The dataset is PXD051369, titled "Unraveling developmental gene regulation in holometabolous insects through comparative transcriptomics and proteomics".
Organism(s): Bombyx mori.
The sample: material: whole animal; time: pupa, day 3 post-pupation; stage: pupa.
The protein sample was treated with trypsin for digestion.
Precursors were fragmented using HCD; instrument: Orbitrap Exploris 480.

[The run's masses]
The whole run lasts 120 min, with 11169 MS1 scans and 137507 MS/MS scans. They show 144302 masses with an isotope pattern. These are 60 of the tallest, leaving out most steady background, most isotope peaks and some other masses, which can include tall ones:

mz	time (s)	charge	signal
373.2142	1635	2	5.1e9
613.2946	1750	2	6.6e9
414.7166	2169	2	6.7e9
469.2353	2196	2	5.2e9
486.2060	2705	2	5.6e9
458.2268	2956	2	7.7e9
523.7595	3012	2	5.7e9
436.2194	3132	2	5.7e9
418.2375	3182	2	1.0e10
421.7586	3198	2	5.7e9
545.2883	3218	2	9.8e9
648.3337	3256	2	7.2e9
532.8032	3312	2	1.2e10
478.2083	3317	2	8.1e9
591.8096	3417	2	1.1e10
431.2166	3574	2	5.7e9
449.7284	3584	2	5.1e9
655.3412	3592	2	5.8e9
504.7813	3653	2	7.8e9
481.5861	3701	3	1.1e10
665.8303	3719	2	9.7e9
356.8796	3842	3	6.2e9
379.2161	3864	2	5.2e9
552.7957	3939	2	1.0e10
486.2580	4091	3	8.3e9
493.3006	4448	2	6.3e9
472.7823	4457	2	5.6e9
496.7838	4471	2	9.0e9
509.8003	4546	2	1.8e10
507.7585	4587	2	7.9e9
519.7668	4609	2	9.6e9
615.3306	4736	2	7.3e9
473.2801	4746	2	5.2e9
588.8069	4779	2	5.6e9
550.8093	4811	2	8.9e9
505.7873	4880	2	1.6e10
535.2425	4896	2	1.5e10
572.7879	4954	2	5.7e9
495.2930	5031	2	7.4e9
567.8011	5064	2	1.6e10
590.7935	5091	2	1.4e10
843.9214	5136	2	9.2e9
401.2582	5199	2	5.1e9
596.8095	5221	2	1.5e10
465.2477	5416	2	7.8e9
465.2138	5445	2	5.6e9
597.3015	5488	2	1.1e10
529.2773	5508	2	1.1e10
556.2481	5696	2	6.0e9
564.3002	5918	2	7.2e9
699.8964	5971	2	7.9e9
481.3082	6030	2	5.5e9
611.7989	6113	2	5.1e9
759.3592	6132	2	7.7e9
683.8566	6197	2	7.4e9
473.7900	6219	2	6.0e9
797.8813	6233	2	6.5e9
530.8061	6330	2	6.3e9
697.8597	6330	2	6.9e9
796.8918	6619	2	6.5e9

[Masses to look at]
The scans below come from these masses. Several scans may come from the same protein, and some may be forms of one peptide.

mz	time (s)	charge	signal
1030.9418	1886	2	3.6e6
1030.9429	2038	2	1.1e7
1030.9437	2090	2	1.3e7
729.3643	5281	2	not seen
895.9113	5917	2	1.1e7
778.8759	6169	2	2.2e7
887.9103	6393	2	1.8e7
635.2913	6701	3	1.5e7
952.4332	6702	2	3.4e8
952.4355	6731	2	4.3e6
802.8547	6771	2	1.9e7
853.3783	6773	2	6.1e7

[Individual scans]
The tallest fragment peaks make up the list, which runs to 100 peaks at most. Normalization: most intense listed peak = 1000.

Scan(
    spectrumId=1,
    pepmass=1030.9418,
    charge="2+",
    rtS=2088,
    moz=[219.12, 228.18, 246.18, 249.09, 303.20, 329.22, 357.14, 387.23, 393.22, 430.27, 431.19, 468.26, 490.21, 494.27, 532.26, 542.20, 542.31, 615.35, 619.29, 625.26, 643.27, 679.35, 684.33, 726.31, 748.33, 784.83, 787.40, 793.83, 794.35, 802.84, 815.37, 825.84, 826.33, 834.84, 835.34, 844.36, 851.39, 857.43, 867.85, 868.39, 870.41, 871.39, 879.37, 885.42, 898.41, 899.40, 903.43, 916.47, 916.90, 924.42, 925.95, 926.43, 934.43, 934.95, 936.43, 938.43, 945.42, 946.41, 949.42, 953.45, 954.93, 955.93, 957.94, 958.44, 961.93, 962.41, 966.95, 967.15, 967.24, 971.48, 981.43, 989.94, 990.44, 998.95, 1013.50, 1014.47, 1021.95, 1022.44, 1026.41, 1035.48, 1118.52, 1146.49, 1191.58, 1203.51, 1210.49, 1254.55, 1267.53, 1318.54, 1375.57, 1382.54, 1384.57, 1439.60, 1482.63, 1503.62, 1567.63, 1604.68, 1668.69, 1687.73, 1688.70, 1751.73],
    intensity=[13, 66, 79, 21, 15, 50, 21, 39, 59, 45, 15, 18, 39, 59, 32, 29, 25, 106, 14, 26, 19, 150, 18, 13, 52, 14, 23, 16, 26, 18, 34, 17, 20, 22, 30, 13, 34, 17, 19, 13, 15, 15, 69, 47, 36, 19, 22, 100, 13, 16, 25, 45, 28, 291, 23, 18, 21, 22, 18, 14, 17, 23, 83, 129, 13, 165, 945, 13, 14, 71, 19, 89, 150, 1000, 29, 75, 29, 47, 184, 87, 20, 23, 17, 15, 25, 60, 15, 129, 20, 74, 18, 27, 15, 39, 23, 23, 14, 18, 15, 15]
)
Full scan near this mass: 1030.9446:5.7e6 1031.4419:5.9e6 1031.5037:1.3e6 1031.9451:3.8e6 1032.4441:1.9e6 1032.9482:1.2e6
Candidate sequences:
1. RVMESEM[Dioxidation]MPSGDGQTM[Oxidation]VK [20%]
2. RVMESEMM[Dioxidation]PSGDGQTM[Oxidation]VK [15%]
3. anything else [65%]
The fragments leave the site open.
From: Sex-specific storage-protein 1 (SP1, P09179), if the peptide is right
Peaks accounted for under the best match: 246.18 (y2), 393.22 (y3), 494.27 (y4), 679.35 (y6), 851.39 (y8), 938.43 (y9), 1035.48 (y10), 1026.41 (b8), 1210.49 (b10), 1267.53 (b11), 1382.54 (b12), 1567.63 (b14), 834.84 (b15 2+), 329.22 (y3-CH4SO), 430.27 (y4-CH4SO), 615.35 (y6-CH4SO), 787.40 (y8-CH4SO), 971.48 (y10-CH4SO), 625.26 (b11-H2O 2+), 825.84 (b15-H2O 2+), 826.33 (b15-NH3 2+), 228.18 (a2), 998.95 (prec-CH4SO 2+), 1021.95 (prec-H2O 2+), 1022.44 (prec-NH3 2+), 835.34 (b15 2+ iso1)

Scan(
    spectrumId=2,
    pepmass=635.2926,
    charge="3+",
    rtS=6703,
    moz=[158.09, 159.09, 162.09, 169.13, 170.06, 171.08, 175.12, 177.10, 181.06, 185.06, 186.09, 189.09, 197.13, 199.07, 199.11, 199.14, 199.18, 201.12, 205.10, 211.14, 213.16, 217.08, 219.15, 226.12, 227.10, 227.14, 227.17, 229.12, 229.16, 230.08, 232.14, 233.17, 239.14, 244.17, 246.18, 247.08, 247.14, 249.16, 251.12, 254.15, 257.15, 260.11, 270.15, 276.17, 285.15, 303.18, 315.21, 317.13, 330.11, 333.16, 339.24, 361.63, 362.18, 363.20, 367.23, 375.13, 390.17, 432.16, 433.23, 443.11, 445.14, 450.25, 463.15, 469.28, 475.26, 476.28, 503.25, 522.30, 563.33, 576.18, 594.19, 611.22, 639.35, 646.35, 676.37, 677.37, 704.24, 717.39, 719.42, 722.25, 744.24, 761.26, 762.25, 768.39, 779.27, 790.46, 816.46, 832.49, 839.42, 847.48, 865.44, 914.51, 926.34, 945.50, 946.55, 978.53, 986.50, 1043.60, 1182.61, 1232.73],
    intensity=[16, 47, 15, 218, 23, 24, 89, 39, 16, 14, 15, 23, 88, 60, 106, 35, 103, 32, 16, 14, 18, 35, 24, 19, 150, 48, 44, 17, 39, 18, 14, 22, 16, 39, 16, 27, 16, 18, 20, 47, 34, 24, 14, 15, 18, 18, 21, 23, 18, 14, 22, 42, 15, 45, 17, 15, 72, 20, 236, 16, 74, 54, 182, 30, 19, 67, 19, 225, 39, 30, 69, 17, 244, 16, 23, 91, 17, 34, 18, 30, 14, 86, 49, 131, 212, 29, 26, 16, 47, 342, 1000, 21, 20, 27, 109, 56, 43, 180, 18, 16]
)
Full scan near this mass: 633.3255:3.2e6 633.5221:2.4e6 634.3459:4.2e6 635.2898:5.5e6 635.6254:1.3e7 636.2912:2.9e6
Candidate sequences:
1. [Acetyl]-SSMDMQGFIPEYLSTR [90%]
From: Sex-specific storage-protein 1 (SP1, P09179)
Peaks accounted for: 175.12 (y1), 276.17 (y2), 363.20 (y3), 476.28 (y4), 639.35 (y5), 768.39 (y6), 865.44 (y7), 433.23 (y7 2+), 978.53 (y8), 1182.61 (y10), 217.08 (b2), 463.15 (b4), 594.19 (b5), 722.25 (b6), 779.27 (b7), 926.34 (b8), 158.09 (y1-NH3), 199.07 (b2-H2O), 330.11 (b3-H2O), 445.14 (b4-H2O), 576.18 (b5-H2O), 704.24 (b6-H2O), 761.26 (b7-H2O), 189.09 (a2), 177.10 (int. GF-CO), 186.09 (int. QG), 199.11 (int. PE-CO), 201.12 (int. LS), 205.10 (int. GF), 211.14 (int. IP), 227.10 (int. PE), 247.08 (int. MD), 260.11 (int. MQ), 317.13 (int. MQG), 333.16 (int. QGF), 390.17 (int. PEY), 432.16 (int. DMQG), 503.25 (int. IPEY)

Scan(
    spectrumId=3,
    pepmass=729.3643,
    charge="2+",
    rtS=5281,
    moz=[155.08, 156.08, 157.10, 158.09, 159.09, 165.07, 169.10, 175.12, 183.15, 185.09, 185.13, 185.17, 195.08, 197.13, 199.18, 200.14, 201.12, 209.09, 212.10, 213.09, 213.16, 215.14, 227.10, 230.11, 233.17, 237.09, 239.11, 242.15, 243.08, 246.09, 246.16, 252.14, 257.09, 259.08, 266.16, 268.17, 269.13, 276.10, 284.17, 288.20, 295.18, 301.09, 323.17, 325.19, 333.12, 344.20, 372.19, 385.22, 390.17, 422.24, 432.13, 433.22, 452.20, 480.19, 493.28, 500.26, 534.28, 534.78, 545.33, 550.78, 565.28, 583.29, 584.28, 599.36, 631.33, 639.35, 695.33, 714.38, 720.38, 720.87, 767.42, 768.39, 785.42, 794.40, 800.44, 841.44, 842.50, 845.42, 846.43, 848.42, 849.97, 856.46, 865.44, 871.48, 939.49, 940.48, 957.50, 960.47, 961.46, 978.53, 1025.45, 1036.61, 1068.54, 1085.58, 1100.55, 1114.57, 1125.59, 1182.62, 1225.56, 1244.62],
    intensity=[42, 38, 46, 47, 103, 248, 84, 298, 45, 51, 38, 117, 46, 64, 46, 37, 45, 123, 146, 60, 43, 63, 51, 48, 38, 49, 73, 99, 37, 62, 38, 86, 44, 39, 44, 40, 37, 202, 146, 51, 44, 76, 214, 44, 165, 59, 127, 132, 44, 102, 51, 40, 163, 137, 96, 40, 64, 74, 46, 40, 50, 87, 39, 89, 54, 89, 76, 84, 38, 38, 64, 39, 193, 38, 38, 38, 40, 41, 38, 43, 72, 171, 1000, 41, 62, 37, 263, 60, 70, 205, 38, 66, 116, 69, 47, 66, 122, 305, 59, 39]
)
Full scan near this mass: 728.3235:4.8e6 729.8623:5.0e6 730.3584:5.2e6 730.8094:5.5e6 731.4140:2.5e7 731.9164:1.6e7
Relative to scan 2, this peptide measures about 446.14 Da lighter. Recurring here: that scan's y1, y5, y6, y7, y7 2+, y8 and y10. Shifted by that mass: that scan's b6 to 276.10 (b2 here), b7 to 333.12 (b3 here), b8 to 480.19 (b4 here).
Candidate sequences:
1. M[Oxidation]QGFIPEYLSTR [90%]
From: Sex-specific storage-protein 1 (SP1, P09179)
Peaks accounted for: 175.12 (y1), 639.35 (y5), 768.39 (y6), 865.44 (y7), 433.22 (y7 2+), 978.53 (y8), 1125.59 (y9), 1182.62 (y10), 276.10 (b2), 333.12 (b3), 480.19 (b4), 158.09 (y1-NH3), 848.42 (y7-NH3), 212.10 (b2-CH4SO), 259.08 (b2-NH3), 269.13 (b3-CH4SO), 452.20 (a4), 390.17 (int. PEY)

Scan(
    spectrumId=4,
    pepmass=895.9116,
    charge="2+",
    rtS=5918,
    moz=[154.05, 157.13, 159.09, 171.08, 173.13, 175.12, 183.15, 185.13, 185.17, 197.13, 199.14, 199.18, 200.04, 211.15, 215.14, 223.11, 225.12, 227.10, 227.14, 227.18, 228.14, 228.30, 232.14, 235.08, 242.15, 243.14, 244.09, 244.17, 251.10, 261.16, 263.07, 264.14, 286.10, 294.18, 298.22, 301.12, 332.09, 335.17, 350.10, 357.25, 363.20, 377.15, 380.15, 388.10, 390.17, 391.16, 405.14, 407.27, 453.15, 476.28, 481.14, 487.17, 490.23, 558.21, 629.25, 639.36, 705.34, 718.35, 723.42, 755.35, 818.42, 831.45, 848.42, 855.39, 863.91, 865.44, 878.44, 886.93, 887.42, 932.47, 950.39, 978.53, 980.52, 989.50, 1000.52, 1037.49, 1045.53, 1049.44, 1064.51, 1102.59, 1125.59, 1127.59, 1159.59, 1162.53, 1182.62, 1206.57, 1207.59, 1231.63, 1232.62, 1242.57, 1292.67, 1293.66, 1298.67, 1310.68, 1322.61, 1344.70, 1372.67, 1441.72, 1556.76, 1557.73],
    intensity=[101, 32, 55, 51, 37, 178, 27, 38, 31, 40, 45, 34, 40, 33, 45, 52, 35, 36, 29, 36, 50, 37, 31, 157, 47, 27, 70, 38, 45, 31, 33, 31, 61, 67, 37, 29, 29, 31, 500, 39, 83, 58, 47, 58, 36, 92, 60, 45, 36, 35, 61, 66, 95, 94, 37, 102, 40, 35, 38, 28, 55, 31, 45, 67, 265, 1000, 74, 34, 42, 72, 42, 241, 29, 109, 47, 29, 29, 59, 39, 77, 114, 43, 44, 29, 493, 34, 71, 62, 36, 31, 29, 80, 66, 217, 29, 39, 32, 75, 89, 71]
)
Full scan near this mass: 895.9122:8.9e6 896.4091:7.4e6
Against scan 3, the neutral mass is about 333.09 Da heavier. Shared peaks include scan 3's y1, y5, y7, y8, y9 and y10.
Candidate sequences:
1. SM[Oxidation]DMQGFIPEYLSTR [99%]
From: Sex-specific storage-protein 1 (SP1, P09179)
Peaks accounted for: 175.12 (y1), 363.20 (y3), 476.28 (y4), 639.36 (y5), 865.44 (y7), 978.53 (y8), 1125.59 (y9), 1182.62 (y10), 1310.68 (y11), 1441.72 (y12), 1556.76 (y13), 235.08 (b2), 350.10 (b3), 481.14 (b4), 848.42 (y7-NH3), 1292.67 (y11-H2O), 1293.66 (y11-NH3), 171.08 (b2-CH4SO), 286.10 (b3-CH4SO), 332.09 (b3-H2O), 453.15 (a4), 863.91 (prec-CH4SO 2+), 183.15 (int. IP-CO), 211.15 (int. IP), 227.10 (int. PE), 261.16 (int. FI), 263.07 (int. M[Oxidation]D), 390.17 (int. PEY)

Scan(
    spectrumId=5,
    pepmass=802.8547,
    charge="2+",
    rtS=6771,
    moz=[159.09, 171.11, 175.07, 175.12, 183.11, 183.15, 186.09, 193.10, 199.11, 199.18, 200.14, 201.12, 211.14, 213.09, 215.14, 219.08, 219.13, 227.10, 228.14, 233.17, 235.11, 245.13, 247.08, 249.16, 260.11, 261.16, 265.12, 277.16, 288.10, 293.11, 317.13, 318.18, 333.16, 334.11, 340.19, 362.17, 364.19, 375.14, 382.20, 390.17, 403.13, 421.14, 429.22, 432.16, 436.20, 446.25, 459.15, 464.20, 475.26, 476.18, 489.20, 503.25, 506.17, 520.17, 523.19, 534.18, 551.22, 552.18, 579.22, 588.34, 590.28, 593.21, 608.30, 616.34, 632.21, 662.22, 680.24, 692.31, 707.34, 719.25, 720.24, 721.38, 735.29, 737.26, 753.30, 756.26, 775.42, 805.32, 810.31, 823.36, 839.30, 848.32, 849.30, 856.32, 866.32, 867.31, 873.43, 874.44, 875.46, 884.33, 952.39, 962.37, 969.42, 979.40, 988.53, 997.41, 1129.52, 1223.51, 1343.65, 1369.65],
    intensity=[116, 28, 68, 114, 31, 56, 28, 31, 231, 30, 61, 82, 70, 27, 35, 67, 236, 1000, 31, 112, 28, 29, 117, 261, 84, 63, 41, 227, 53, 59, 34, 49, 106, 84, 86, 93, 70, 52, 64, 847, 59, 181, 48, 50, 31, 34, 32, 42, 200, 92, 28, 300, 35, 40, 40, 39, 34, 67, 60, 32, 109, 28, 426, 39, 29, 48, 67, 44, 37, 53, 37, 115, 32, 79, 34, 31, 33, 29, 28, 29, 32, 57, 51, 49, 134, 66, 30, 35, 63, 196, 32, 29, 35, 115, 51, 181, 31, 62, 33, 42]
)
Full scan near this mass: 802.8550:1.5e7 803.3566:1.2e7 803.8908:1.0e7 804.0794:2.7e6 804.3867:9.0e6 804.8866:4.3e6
Candidate sequences:
1. SSMDMQGFIPEYLS [99%]
From: Sex-specific storage-protein 1 (SP1, P09179)
Peaks accounted for: 219.13 (y2), 382.20 (y3), 608.30 (y5), 721.38 (y6), 175.07 (b2), 421.14 (b4), 552.18 (b5), 680.24 (b6), 737.26 (b7), 884.33 (b8), 997.41 (b9), 1223.51 (b11), 201.12 (y2-H2O), 364.19 (y3-H2O), 590.28 (y5-H2O), 288.10 (b3-H2O), 403.13 (b4-H2O), 662.22 (b6-H2O), 719.25 (b7-H2O), 720.24 (b7-NH3), 866.32 (b8-H2O), 979.40 (b9-H2O), 969.42 (a9), 317.13 (int. MQG), 318.18 (int. GFI), 333.16 (int. QGF), 334.11 (int. SMD), 340.19 (int. IPE), 375.14 (int. DMQ), 390.17 (int. PEY), 432.16 (int. DMQG), 464.20 (int. MQGF), 503.25 (int. IPEY), 506.17 (int. MDMQ)

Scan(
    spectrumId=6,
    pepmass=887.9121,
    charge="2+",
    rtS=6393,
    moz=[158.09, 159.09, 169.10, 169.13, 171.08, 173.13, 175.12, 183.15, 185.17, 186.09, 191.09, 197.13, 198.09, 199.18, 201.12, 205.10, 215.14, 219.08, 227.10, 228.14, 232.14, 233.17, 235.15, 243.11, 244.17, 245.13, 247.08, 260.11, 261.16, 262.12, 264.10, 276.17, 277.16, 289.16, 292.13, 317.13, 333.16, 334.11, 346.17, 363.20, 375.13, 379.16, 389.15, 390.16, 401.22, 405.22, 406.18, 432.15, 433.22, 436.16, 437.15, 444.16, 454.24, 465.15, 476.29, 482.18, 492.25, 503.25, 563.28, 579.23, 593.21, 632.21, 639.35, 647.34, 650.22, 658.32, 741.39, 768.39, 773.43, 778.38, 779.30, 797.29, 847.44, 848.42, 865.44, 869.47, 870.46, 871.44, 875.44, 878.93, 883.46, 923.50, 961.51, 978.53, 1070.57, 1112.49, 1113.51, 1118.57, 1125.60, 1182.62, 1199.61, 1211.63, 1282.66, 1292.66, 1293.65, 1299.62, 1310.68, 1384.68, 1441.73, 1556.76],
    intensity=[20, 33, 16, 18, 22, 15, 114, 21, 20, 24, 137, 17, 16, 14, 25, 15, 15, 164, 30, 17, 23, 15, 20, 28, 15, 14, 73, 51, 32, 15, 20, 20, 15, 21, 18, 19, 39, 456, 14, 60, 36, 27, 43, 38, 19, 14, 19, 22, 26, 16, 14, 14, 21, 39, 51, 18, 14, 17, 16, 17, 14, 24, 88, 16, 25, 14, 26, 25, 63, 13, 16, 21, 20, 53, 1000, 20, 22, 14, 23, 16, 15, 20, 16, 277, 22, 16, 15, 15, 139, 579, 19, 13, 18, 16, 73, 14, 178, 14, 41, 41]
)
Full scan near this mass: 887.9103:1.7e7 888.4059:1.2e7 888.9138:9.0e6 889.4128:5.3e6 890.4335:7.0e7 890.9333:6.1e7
Compared with scan 4, the neutral mass is about 16.00 Da lighter. Recurring here: scan 4's y5, y7, y8, y9, y10, y11, y12 and y13. Shifted by that mass: scan 4's b2 to 219.08, b3 to 334.11, b4 to 465.15.
Candidate sequences:
1. SMDMQGFIPEYLSTR [99%]
From: Sex-specific storage-protein 1 (SP1, P09179)
Peaks accounted for: 175.12 (y1), 276.17 (y2), 363.20 (y3), 476.29 (y4), 639.35 (y5), 768.39 (y6), 865.44 (y7), 433.22 (y7 2+), 978.53 (y8), 1125.60 (y9), 1182.62 (y10), 1310.68 (y11), 1441.73 (y12), 1556.76 (y13), 219.08 (b2), 334.11 (b3), 465.15 (b4), 593.21 (b5), 797.29 (b7), 158.09 (y1-NH3), 346.17 (y3-NH3), 847.44 (y7-H2O), 848.42 (y7-NH3), 961.51 (y8-NH3), 1292.66 (y11-H2O), 1293.65 (y11-NH3), 191.09 (a2), 437.15 (a4), 173.13 (int. LS-CO), 186.09 (int. QG), 201.12 (int. LS), 205.10 (int. GF), 227.10 (int. PE), 233.17 (int. FI-CO), 247.08 (int. MD), 260.11 (int. MQ), 261.16 (int. FI), 277.16 (int. YL), 317.13 (int. MQG), 333.16 (int. QGF), 375.13 (int. DMQ), 390.16 (int. PEY), 432.15 (int. DMQG), 503.25 (int. IPEY)

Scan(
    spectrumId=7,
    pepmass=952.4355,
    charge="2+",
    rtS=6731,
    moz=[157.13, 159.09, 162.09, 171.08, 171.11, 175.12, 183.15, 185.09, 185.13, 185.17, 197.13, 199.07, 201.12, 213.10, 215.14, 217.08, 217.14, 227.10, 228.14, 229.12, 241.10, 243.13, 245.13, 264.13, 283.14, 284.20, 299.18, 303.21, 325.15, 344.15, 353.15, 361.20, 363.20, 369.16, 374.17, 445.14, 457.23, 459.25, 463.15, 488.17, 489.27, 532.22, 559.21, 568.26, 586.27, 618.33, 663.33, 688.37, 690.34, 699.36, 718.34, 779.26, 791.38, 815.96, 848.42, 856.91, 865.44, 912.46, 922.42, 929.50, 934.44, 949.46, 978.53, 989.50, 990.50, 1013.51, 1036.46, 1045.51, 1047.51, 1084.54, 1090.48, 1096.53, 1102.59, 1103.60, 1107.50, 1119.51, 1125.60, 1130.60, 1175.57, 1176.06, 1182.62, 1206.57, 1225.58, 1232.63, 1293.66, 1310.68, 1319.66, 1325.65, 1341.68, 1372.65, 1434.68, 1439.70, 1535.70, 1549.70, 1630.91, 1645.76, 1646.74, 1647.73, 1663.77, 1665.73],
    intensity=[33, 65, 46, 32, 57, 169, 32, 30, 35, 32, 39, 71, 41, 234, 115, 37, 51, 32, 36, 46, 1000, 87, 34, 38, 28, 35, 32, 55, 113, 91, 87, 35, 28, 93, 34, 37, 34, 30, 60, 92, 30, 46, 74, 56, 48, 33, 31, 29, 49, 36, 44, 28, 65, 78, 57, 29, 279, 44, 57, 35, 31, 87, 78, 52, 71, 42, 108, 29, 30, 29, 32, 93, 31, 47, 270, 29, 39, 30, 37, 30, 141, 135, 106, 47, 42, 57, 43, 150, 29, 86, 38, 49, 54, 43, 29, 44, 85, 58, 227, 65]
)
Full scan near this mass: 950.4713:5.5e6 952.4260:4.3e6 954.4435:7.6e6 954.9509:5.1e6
Same neutral mass as scan 2, in a different charge state and at about the same time. Shared peaks include scan 2's b2, b4, y1, y3, y7, y8 and y10.
Candidate sequences:
1. [Acetyl]-SSMDMQGFIPEYLSTR [85%]
2. anything else [15%]
From: Sex-specific storage-protein 1 (SP1, P09179)
Peaks accounted for: 175.12 (y1), 363.20 (y3), 865.44 (y7), 978.53 (y8), 1125.60 (y9), 1182.62 (y10), 1310.68 (y11), 217.08 (b2), 463.15 (b4), 459.25 (y4-NH3), 848.42 (y7-NH3), 1293.66 (y11-NH3), 199.07 (b2-H2O), 445.14 (b4-H2O)

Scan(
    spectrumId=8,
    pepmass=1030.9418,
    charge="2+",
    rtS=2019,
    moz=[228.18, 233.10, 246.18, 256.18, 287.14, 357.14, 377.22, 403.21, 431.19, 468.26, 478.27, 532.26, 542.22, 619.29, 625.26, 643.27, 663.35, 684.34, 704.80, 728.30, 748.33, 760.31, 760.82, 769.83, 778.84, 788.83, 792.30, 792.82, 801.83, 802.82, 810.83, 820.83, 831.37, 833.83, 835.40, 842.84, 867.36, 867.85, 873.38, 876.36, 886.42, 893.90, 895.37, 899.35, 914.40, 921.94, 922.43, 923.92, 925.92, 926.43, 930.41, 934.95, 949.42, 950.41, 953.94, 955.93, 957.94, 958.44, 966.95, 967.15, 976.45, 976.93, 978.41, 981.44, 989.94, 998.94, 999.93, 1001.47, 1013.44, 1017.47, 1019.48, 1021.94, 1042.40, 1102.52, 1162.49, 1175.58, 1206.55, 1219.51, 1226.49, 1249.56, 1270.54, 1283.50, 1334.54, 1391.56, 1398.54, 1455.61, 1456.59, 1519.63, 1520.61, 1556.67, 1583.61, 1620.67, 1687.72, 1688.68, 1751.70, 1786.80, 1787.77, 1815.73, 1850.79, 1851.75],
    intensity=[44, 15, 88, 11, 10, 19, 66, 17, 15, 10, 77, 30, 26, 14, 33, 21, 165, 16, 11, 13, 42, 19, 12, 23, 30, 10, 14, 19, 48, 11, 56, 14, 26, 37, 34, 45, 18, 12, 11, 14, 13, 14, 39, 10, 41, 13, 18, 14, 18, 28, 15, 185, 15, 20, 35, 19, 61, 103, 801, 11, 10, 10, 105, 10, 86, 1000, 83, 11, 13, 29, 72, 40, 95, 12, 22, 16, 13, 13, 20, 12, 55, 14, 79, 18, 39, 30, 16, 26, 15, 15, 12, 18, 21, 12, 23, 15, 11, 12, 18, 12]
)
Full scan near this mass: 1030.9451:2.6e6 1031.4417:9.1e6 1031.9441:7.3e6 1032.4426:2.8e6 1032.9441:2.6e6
Candidate sequences:
1. RVM[Oxidation]ESEM[Dioxidation]MPSGDGQTMVK [45%]
2. RVM[Oxidation]ESEMM[Dioxidation]PSGDGQTMVK [45%]
The fragments leave the site open.
From: Sex-specific storage-protein 1 (SP1, P09179)
Peaks accounted for under the best match: 246.18 (y2), 377.22 (y3), 478.27 (y4), 663.35 (y6), 835.40 (y8), 922.43 (y9), 1019.48 (y10), 256.18 (b2), 403.21 (b3), 532.26 (b4), 619.29 (b5), 748.33 (b6), 1042.40 (b8), 1226.49 (b10), 1283.50 (b11), 1398.54 (b12), 1583.61 (b14), 842.84 (b15 2+), 1001.47 (y10-H2O), 820.83 (y15-H2O 2+), 468.26 (b4-CH4SO), 684.34 (b6-CH4SO), 978.41 (b8-CH4SO), 1162.49 (b10-CH4SO), 1219.51 (b11-CH4SO), 1334.54 (b12-CH4SO), 1391.56 (b13-CH4SO), 1620.67 (b15-CH4SO), 833.83 (b15-H2O 2+), 1751.70 (b16-CH4SO), 899.35 (b16-H2O 2+), 1850.79 (b17-CH4SO), 228.18 (a2), 998.94 (prec-CH4SO 2+), 1021.94 (prec-H2O 2+), 287.14 (int. GQT), 357.14 (int. PSGD), 542.22 (int. PSGDGQ)

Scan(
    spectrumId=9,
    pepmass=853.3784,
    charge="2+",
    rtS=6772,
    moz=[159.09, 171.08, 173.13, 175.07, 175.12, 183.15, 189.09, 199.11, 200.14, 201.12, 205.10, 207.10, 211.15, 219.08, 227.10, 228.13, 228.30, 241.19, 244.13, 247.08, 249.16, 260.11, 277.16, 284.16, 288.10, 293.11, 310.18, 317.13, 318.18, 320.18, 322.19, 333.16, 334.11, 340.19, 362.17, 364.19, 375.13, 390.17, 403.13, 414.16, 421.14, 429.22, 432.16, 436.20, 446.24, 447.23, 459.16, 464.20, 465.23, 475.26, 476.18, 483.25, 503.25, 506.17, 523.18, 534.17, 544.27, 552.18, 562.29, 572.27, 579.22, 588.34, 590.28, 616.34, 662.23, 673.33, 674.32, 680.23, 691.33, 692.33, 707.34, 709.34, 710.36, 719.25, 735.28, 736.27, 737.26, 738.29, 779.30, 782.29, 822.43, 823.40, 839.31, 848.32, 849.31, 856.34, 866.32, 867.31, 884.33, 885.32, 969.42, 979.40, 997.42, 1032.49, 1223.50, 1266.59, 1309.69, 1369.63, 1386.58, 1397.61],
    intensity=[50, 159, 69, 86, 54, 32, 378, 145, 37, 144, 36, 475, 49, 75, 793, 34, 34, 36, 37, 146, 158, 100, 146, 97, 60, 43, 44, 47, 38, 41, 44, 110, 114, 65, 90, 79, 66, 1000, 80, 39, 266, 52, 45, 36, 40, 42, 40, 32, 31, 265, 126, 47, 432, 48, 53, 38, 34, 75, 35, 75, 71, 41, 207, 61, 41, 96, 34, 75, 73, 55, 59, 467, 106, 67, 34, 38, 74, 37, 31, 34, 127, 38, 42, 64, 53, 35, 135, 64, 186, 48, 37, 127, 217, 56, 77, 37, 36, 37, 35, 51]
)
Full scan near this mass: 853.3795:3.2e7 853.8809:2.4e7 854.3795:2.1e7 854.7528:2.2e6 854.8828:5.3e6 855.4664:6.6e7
Compared with scan 5, this peptide measures about 101.05 Da heavier. The two peak together, so the shorter may have broken off the longer in the ion source. Recurring here: scan 5's b2, b4, b5, b6, b7, b8, b9 and b11. Shifted by that mass: that scan's y2 to 320.18 (y3 here), y3 to 483.25 (y4 here), y5 to 709.34 (y6 here), y6 to 822.43 (y7 here).
Candidate sequences:
1. SSMDMQGFIPEYLST [99%]
From: Sex-specific storage-protein 1 (SP1, P09179)
Peaks accounted for: 207.10 (y2), 320.18 (y3), 483.25 (y4), 709.34 (y6), 822.43 (y7), 175.07 (b2), 421.14 (b4), 552.18 (b5), 680.23 (b6), 737.26 (b7), 884.33 (b8), 997.42 (b9), 1223.50 (b11), 1386.58 (b12), 189.09 (y2-H2O), 465.23 (y4-H2O), 691.33 (y6-H2O), 288.10 (b3-H2O), 403.13 (b4-H2O), 534.17 (b5-H2O), 662.23 (b6-H2O), 719.25 (b7-H2O), 866.32 (b8-H2O), 867.31 (b8-NH3), 979.40 (b9-H2O), 856.34 (a8), 969.42 (a9), 317.13 (int. MQG), 318.18 (int. GFI), 333.16 (int. QGF), 334.11 (int. SMD), 340.19 (int. IPE), 364.19 (int. YLS), 375.13 (int. DMQ), 390.17 (int. PEY), 432.16 (int. DMQG), 446.24 (int. QGFI), 464.20 (int. MQGF), 503.25 (int. IPEY), 506.17 (int. MDMQ), 590.28 (int. PEYLS)

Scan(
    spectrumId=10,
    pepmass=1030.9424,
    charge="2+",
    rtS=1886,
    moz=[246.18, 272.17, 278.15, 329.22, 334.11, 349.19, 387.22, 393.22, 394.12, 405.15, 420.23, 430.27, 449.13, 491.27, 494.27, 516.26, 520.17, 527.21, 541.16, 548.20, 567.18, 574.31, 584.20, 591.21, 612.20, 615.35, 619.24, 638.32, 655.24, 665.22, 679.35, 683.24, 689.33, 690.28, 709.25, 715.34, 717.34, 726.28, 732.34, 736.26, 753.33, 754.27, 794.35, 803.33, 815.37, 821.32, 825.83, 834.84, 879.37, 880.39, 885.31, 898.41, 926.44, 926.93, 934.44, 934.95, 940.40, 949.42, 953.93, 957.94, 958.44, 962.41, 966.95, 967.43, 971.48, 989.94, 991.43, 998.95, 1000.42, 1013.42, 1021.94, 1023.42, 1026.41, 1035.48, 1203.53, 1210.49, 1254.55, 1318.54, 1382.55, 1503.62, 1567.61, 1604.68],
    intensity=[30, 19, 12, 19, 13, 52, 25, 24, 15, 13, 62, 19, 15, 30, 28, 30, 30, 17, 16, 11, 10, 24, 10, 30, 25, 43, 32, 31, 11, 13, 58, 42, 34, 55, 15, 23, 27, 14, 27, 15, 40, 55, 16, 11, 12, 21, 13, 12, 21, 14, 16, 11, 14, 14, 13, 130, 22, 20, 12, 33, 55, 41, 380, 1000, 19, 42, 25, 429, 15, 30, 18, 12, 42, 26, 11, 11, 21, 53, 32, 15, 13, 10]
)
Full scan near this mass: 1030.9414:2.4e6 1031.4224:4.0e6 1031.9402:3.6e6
Candidate sequences:
1. RVMESEM[Dioxidation]MPSGDGQTM[Oxidation]VK [20%]
2. RVMESEMM[Dioxidation]PSGDGQTM[Oxidation]VK [20%]
3. anything else [60%]
The fragments leave the site open.
From: Sex-specific storage-protein 1 (SP1, P09179), if the peptide is right
Peaks accounted for under the best match: 246.18 (y2), 393.22 (y3), 494.27 (y4), 679.35 (y6), 1035.48 (y10), 387.22 (b3), 516.26 (b4), 732.34 (b6), 1026.41 (b8), 1210.49 (b10), 1382.55 (b12), 1567.61 (b14), 834.84 (b15 2+), 329.22 (y3-CH4SO), 430.27 (y4-CH4SO), 615.35 (y6-CH4SO), 971.48 (y10-CH4SO), 825.83 (b15-H2O 2+), 998.95 (prec-CH4SO 2+), 1021.94 (prec-H2O 2+)

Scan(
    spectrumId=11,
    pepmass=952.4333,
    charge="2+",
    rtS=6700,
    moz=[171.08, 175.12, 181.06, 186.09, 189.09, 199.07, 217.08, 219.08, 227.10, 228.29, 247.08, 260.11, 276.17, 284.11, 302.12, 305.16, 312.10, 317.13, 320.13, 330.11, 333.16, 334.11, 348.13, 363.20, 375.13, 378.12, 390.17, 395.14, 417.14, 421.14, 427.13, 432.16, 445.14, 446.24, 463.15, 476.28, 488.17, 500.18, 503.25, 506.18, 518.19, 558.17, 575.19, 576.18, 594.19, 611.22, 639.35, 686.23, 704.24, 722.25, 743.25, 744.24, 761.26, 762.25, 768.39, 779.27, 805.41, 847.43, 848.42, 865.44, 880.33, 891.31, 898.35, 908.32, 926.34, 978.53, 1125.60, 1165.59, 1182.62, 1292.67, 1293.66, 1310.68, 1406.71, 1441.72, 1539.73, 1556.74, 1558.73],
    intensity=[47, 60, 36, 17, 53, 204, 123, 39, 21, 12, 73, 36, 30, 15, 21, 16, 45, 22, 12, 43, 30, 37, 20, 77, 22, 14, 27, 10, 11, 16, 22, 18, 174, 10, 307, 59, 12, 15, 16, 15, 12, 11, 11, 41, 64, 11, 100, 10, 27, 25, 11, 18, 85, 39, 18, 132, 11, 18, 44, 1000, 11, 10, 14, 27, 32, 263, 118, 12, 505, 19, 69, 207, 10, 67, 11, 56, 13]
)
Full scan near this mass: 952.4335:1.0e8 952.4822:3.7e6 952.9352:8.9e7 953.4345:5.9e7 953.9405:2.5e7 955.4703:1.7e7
Same neutral mass as scan 2, in a different charge state and at about the same time. Recurring here: scan 2's y2, y3, y4, y5, y6, y7, y8 and y10.
Candidate sequences:
1. [Acetyl]-SSMDMQGFIPEYLSTR [75%]
2. anything else [25%]
From: Sex-specific storage-protein 1 (SP1, P09179), if the peptide is right
Peaks accounted for: 175.12 (y1), 276.17 (y2), 363.20 (y3), 476.28 (y4), 639.35 (y5), 768.39 (y6), 865.44 (y7), 978.53 (y8), 1125.60 (y9), 1182.62 (y10), 1310.68 (y11), 1441.72 (y12), 1556.74 (y13), 217.08 (b2), 348.13 (b3), 463.15 (b4), 594.19 (b5), 722.25 (b6), 779.27 (b7), 926.34 (b8), 847.43 (y7-H2O), 848.42 (y7-NH3), 1165.59 (y10-NH3), 1292.67 (y11-H2O), 1293.66 (y11-NH3), 1539.73 (y13-NH3), 199.07 (b2-H2O), 330.11 (b3-H2O), 445.14 (b4-H2O), 576.18 (b5-H2O), 704.24 (b6-H2O), 761.26 (b7-H2O), 762.25 (b7-NH3), 908.32 (b8-H2O), 189.09 (a2), 320.13 (a3), 898.35 (a8), 186.09 (int. QG), 219.08 (int. SM), 227.10 (int. PE), 247.08 (int. MD), 260.11 (int. MQ), 317.13 (int. MQG), 333.16 (int. QGF), 334.11 (int. SMD), 375.13 (int. DMQ), 378.12 (int. MDM), 390.17 (int. PEY), 432.16 (int. DMQG), 446.24 (int. QGFI), 503.25 (int. IPEY), 506.18 (int. MDMQ)

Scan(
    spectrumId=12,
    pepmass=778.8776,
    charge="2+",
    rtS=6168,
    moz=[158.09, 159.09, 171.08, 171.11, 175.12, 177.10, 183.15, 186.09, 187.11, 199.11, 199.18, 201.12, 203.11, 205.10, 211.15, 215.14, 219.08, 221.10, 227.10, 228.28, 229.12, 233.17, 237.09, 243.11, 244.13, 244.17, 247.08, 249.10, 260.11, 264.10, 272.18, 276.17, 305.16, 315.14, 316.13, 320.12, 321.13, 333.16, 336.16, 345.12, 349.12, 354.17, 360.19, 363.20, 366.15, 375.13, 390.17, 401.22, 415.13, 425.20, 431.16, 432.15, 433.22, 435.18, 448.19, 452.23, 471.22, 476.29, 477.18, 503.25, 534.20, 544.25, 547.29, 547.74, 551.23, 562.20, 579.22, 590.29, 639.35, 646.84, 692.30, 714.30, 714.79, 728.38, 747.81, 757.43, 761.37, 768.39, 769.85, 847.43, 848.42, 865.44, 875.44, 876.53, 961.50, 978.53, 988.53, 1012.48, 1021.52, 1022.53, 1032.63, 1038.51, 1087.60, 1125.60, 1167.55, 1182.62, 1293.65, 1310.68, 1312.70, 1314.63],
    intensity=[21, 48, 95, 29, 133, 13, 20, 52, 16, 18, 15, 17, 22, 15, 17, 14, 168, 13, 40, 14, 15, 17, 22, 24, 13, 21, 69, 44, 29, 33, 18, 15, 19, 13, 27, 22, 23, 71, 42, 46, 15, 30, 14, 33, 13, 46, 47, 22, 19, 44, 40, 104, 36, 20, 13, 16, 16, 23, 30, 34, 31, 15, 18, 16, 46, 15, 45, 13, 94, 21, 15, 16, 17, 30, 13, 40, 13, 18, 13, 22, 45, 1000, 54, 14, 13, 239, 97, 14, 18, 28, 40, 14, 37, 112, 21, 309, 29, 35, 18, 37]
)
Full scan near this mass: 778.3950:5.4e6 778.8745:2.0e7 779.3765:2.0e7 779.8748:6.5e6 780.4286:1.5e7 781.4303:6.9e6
Compared with scan 6, this peptide measures about 218.07 Da lighter. The peaks in common include scan 6's y5, y6, y7, y7 2+, y8, y9, y10 and y11. Shifted by that mass: scan 6's b4 to 247.08 (b2 here), b7 to 579.22 (b5 here).
Candidate sequences:
1. DMQGFIPEYLSTR [99%]
From: Sex-specific storage-protein 1 (SP1, P09179)
Peaks accounted for: 175.12 (y1), 276.17 (y2), 363.20 (y3), 476.29 (y4), 639.35 (y5), 768.39 (y6), 865.44 (y7), 433.22 (y7 2+), 978.53 (y8), 1125.60 (y9), 1182.62 (y10), 1310.68 (y11), 247.08 (b2), 375.13 (b3), 432.15 (b4), 579.22 (b5), 692.30 (b6), 158.09 (y1-NH3), 847.43 (y7-H2O), 848.42 (y7-NH3), 961.50 (y8-NH3), 1293.65 (y11-NH3), 646.84 (y11-H2O 2+), 415.13 (b4-NH3), 562.20 (b5-NH3), 219.08 (a2), 551.23 (a5), 177.10 (int. GF-CO), 183.15 (int. IP-CO), 186.09 (int. QG), 199.11 (int. PE-CO), 201.12 (int. LS), 205.10 (int. GF), 211.15 (int. IP), 227.10 (int. PE), 260.11 (int. MQ), 333.16 (int. QGF), 390.17 (int. PEY), 590.29 (int. PEYLS)

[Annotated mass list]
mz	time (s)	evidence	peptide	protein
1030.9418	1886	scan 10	RVMESEM[Dioxidation]MPSGDGQTM[Oxidation]VK (only a guess)	SP1, if the peptide is right
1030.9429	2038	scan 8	RVM[Oxidation]ESEM[Dioxidation]MPSGDGQTMVK (site uncertain)	SP1
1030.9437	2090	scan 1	RVMESEM[Dioxidation]MPSGDGQTM[Oxidation]VK (only a guess)	SP1, if the peptide is right
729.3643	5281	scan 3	M[Oxidation]QGFIPEYLSTR	SP1
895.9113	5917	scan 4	SM[Oxidation]DMQGFIPEYLSTR	SP1
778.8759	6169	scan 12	DMQGFIPEYLSTR	SP1
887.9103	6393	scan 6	SMDMQGFIPEYLSTR	SP1
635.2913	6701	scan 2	[Acetyl]-SSMDMQGFIPEYLSTR	SP1
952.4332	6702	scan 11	[Acetyl]-SSMDMQGFIPEYLSTR (uncertain)	SP1, if the peptide is right
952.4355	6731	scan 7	[Acetyl]-SSMDMQGFIPEYLSTR	SP1
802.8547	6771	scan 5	SSMDMQGFIPEYLS	SP1
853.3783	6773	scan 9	SSMDMQGFIPEYLST	SP1

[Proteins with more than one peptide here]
- Scans 2, 3, 4, 5, 6, 7, 8, 9 and 12: 7 peptides of Sex-specific storage-protein 1 (SP1, P09179). These scans cover residues 573-606 of its 747 residues. Scans 1, 10 and 11 may belong here too.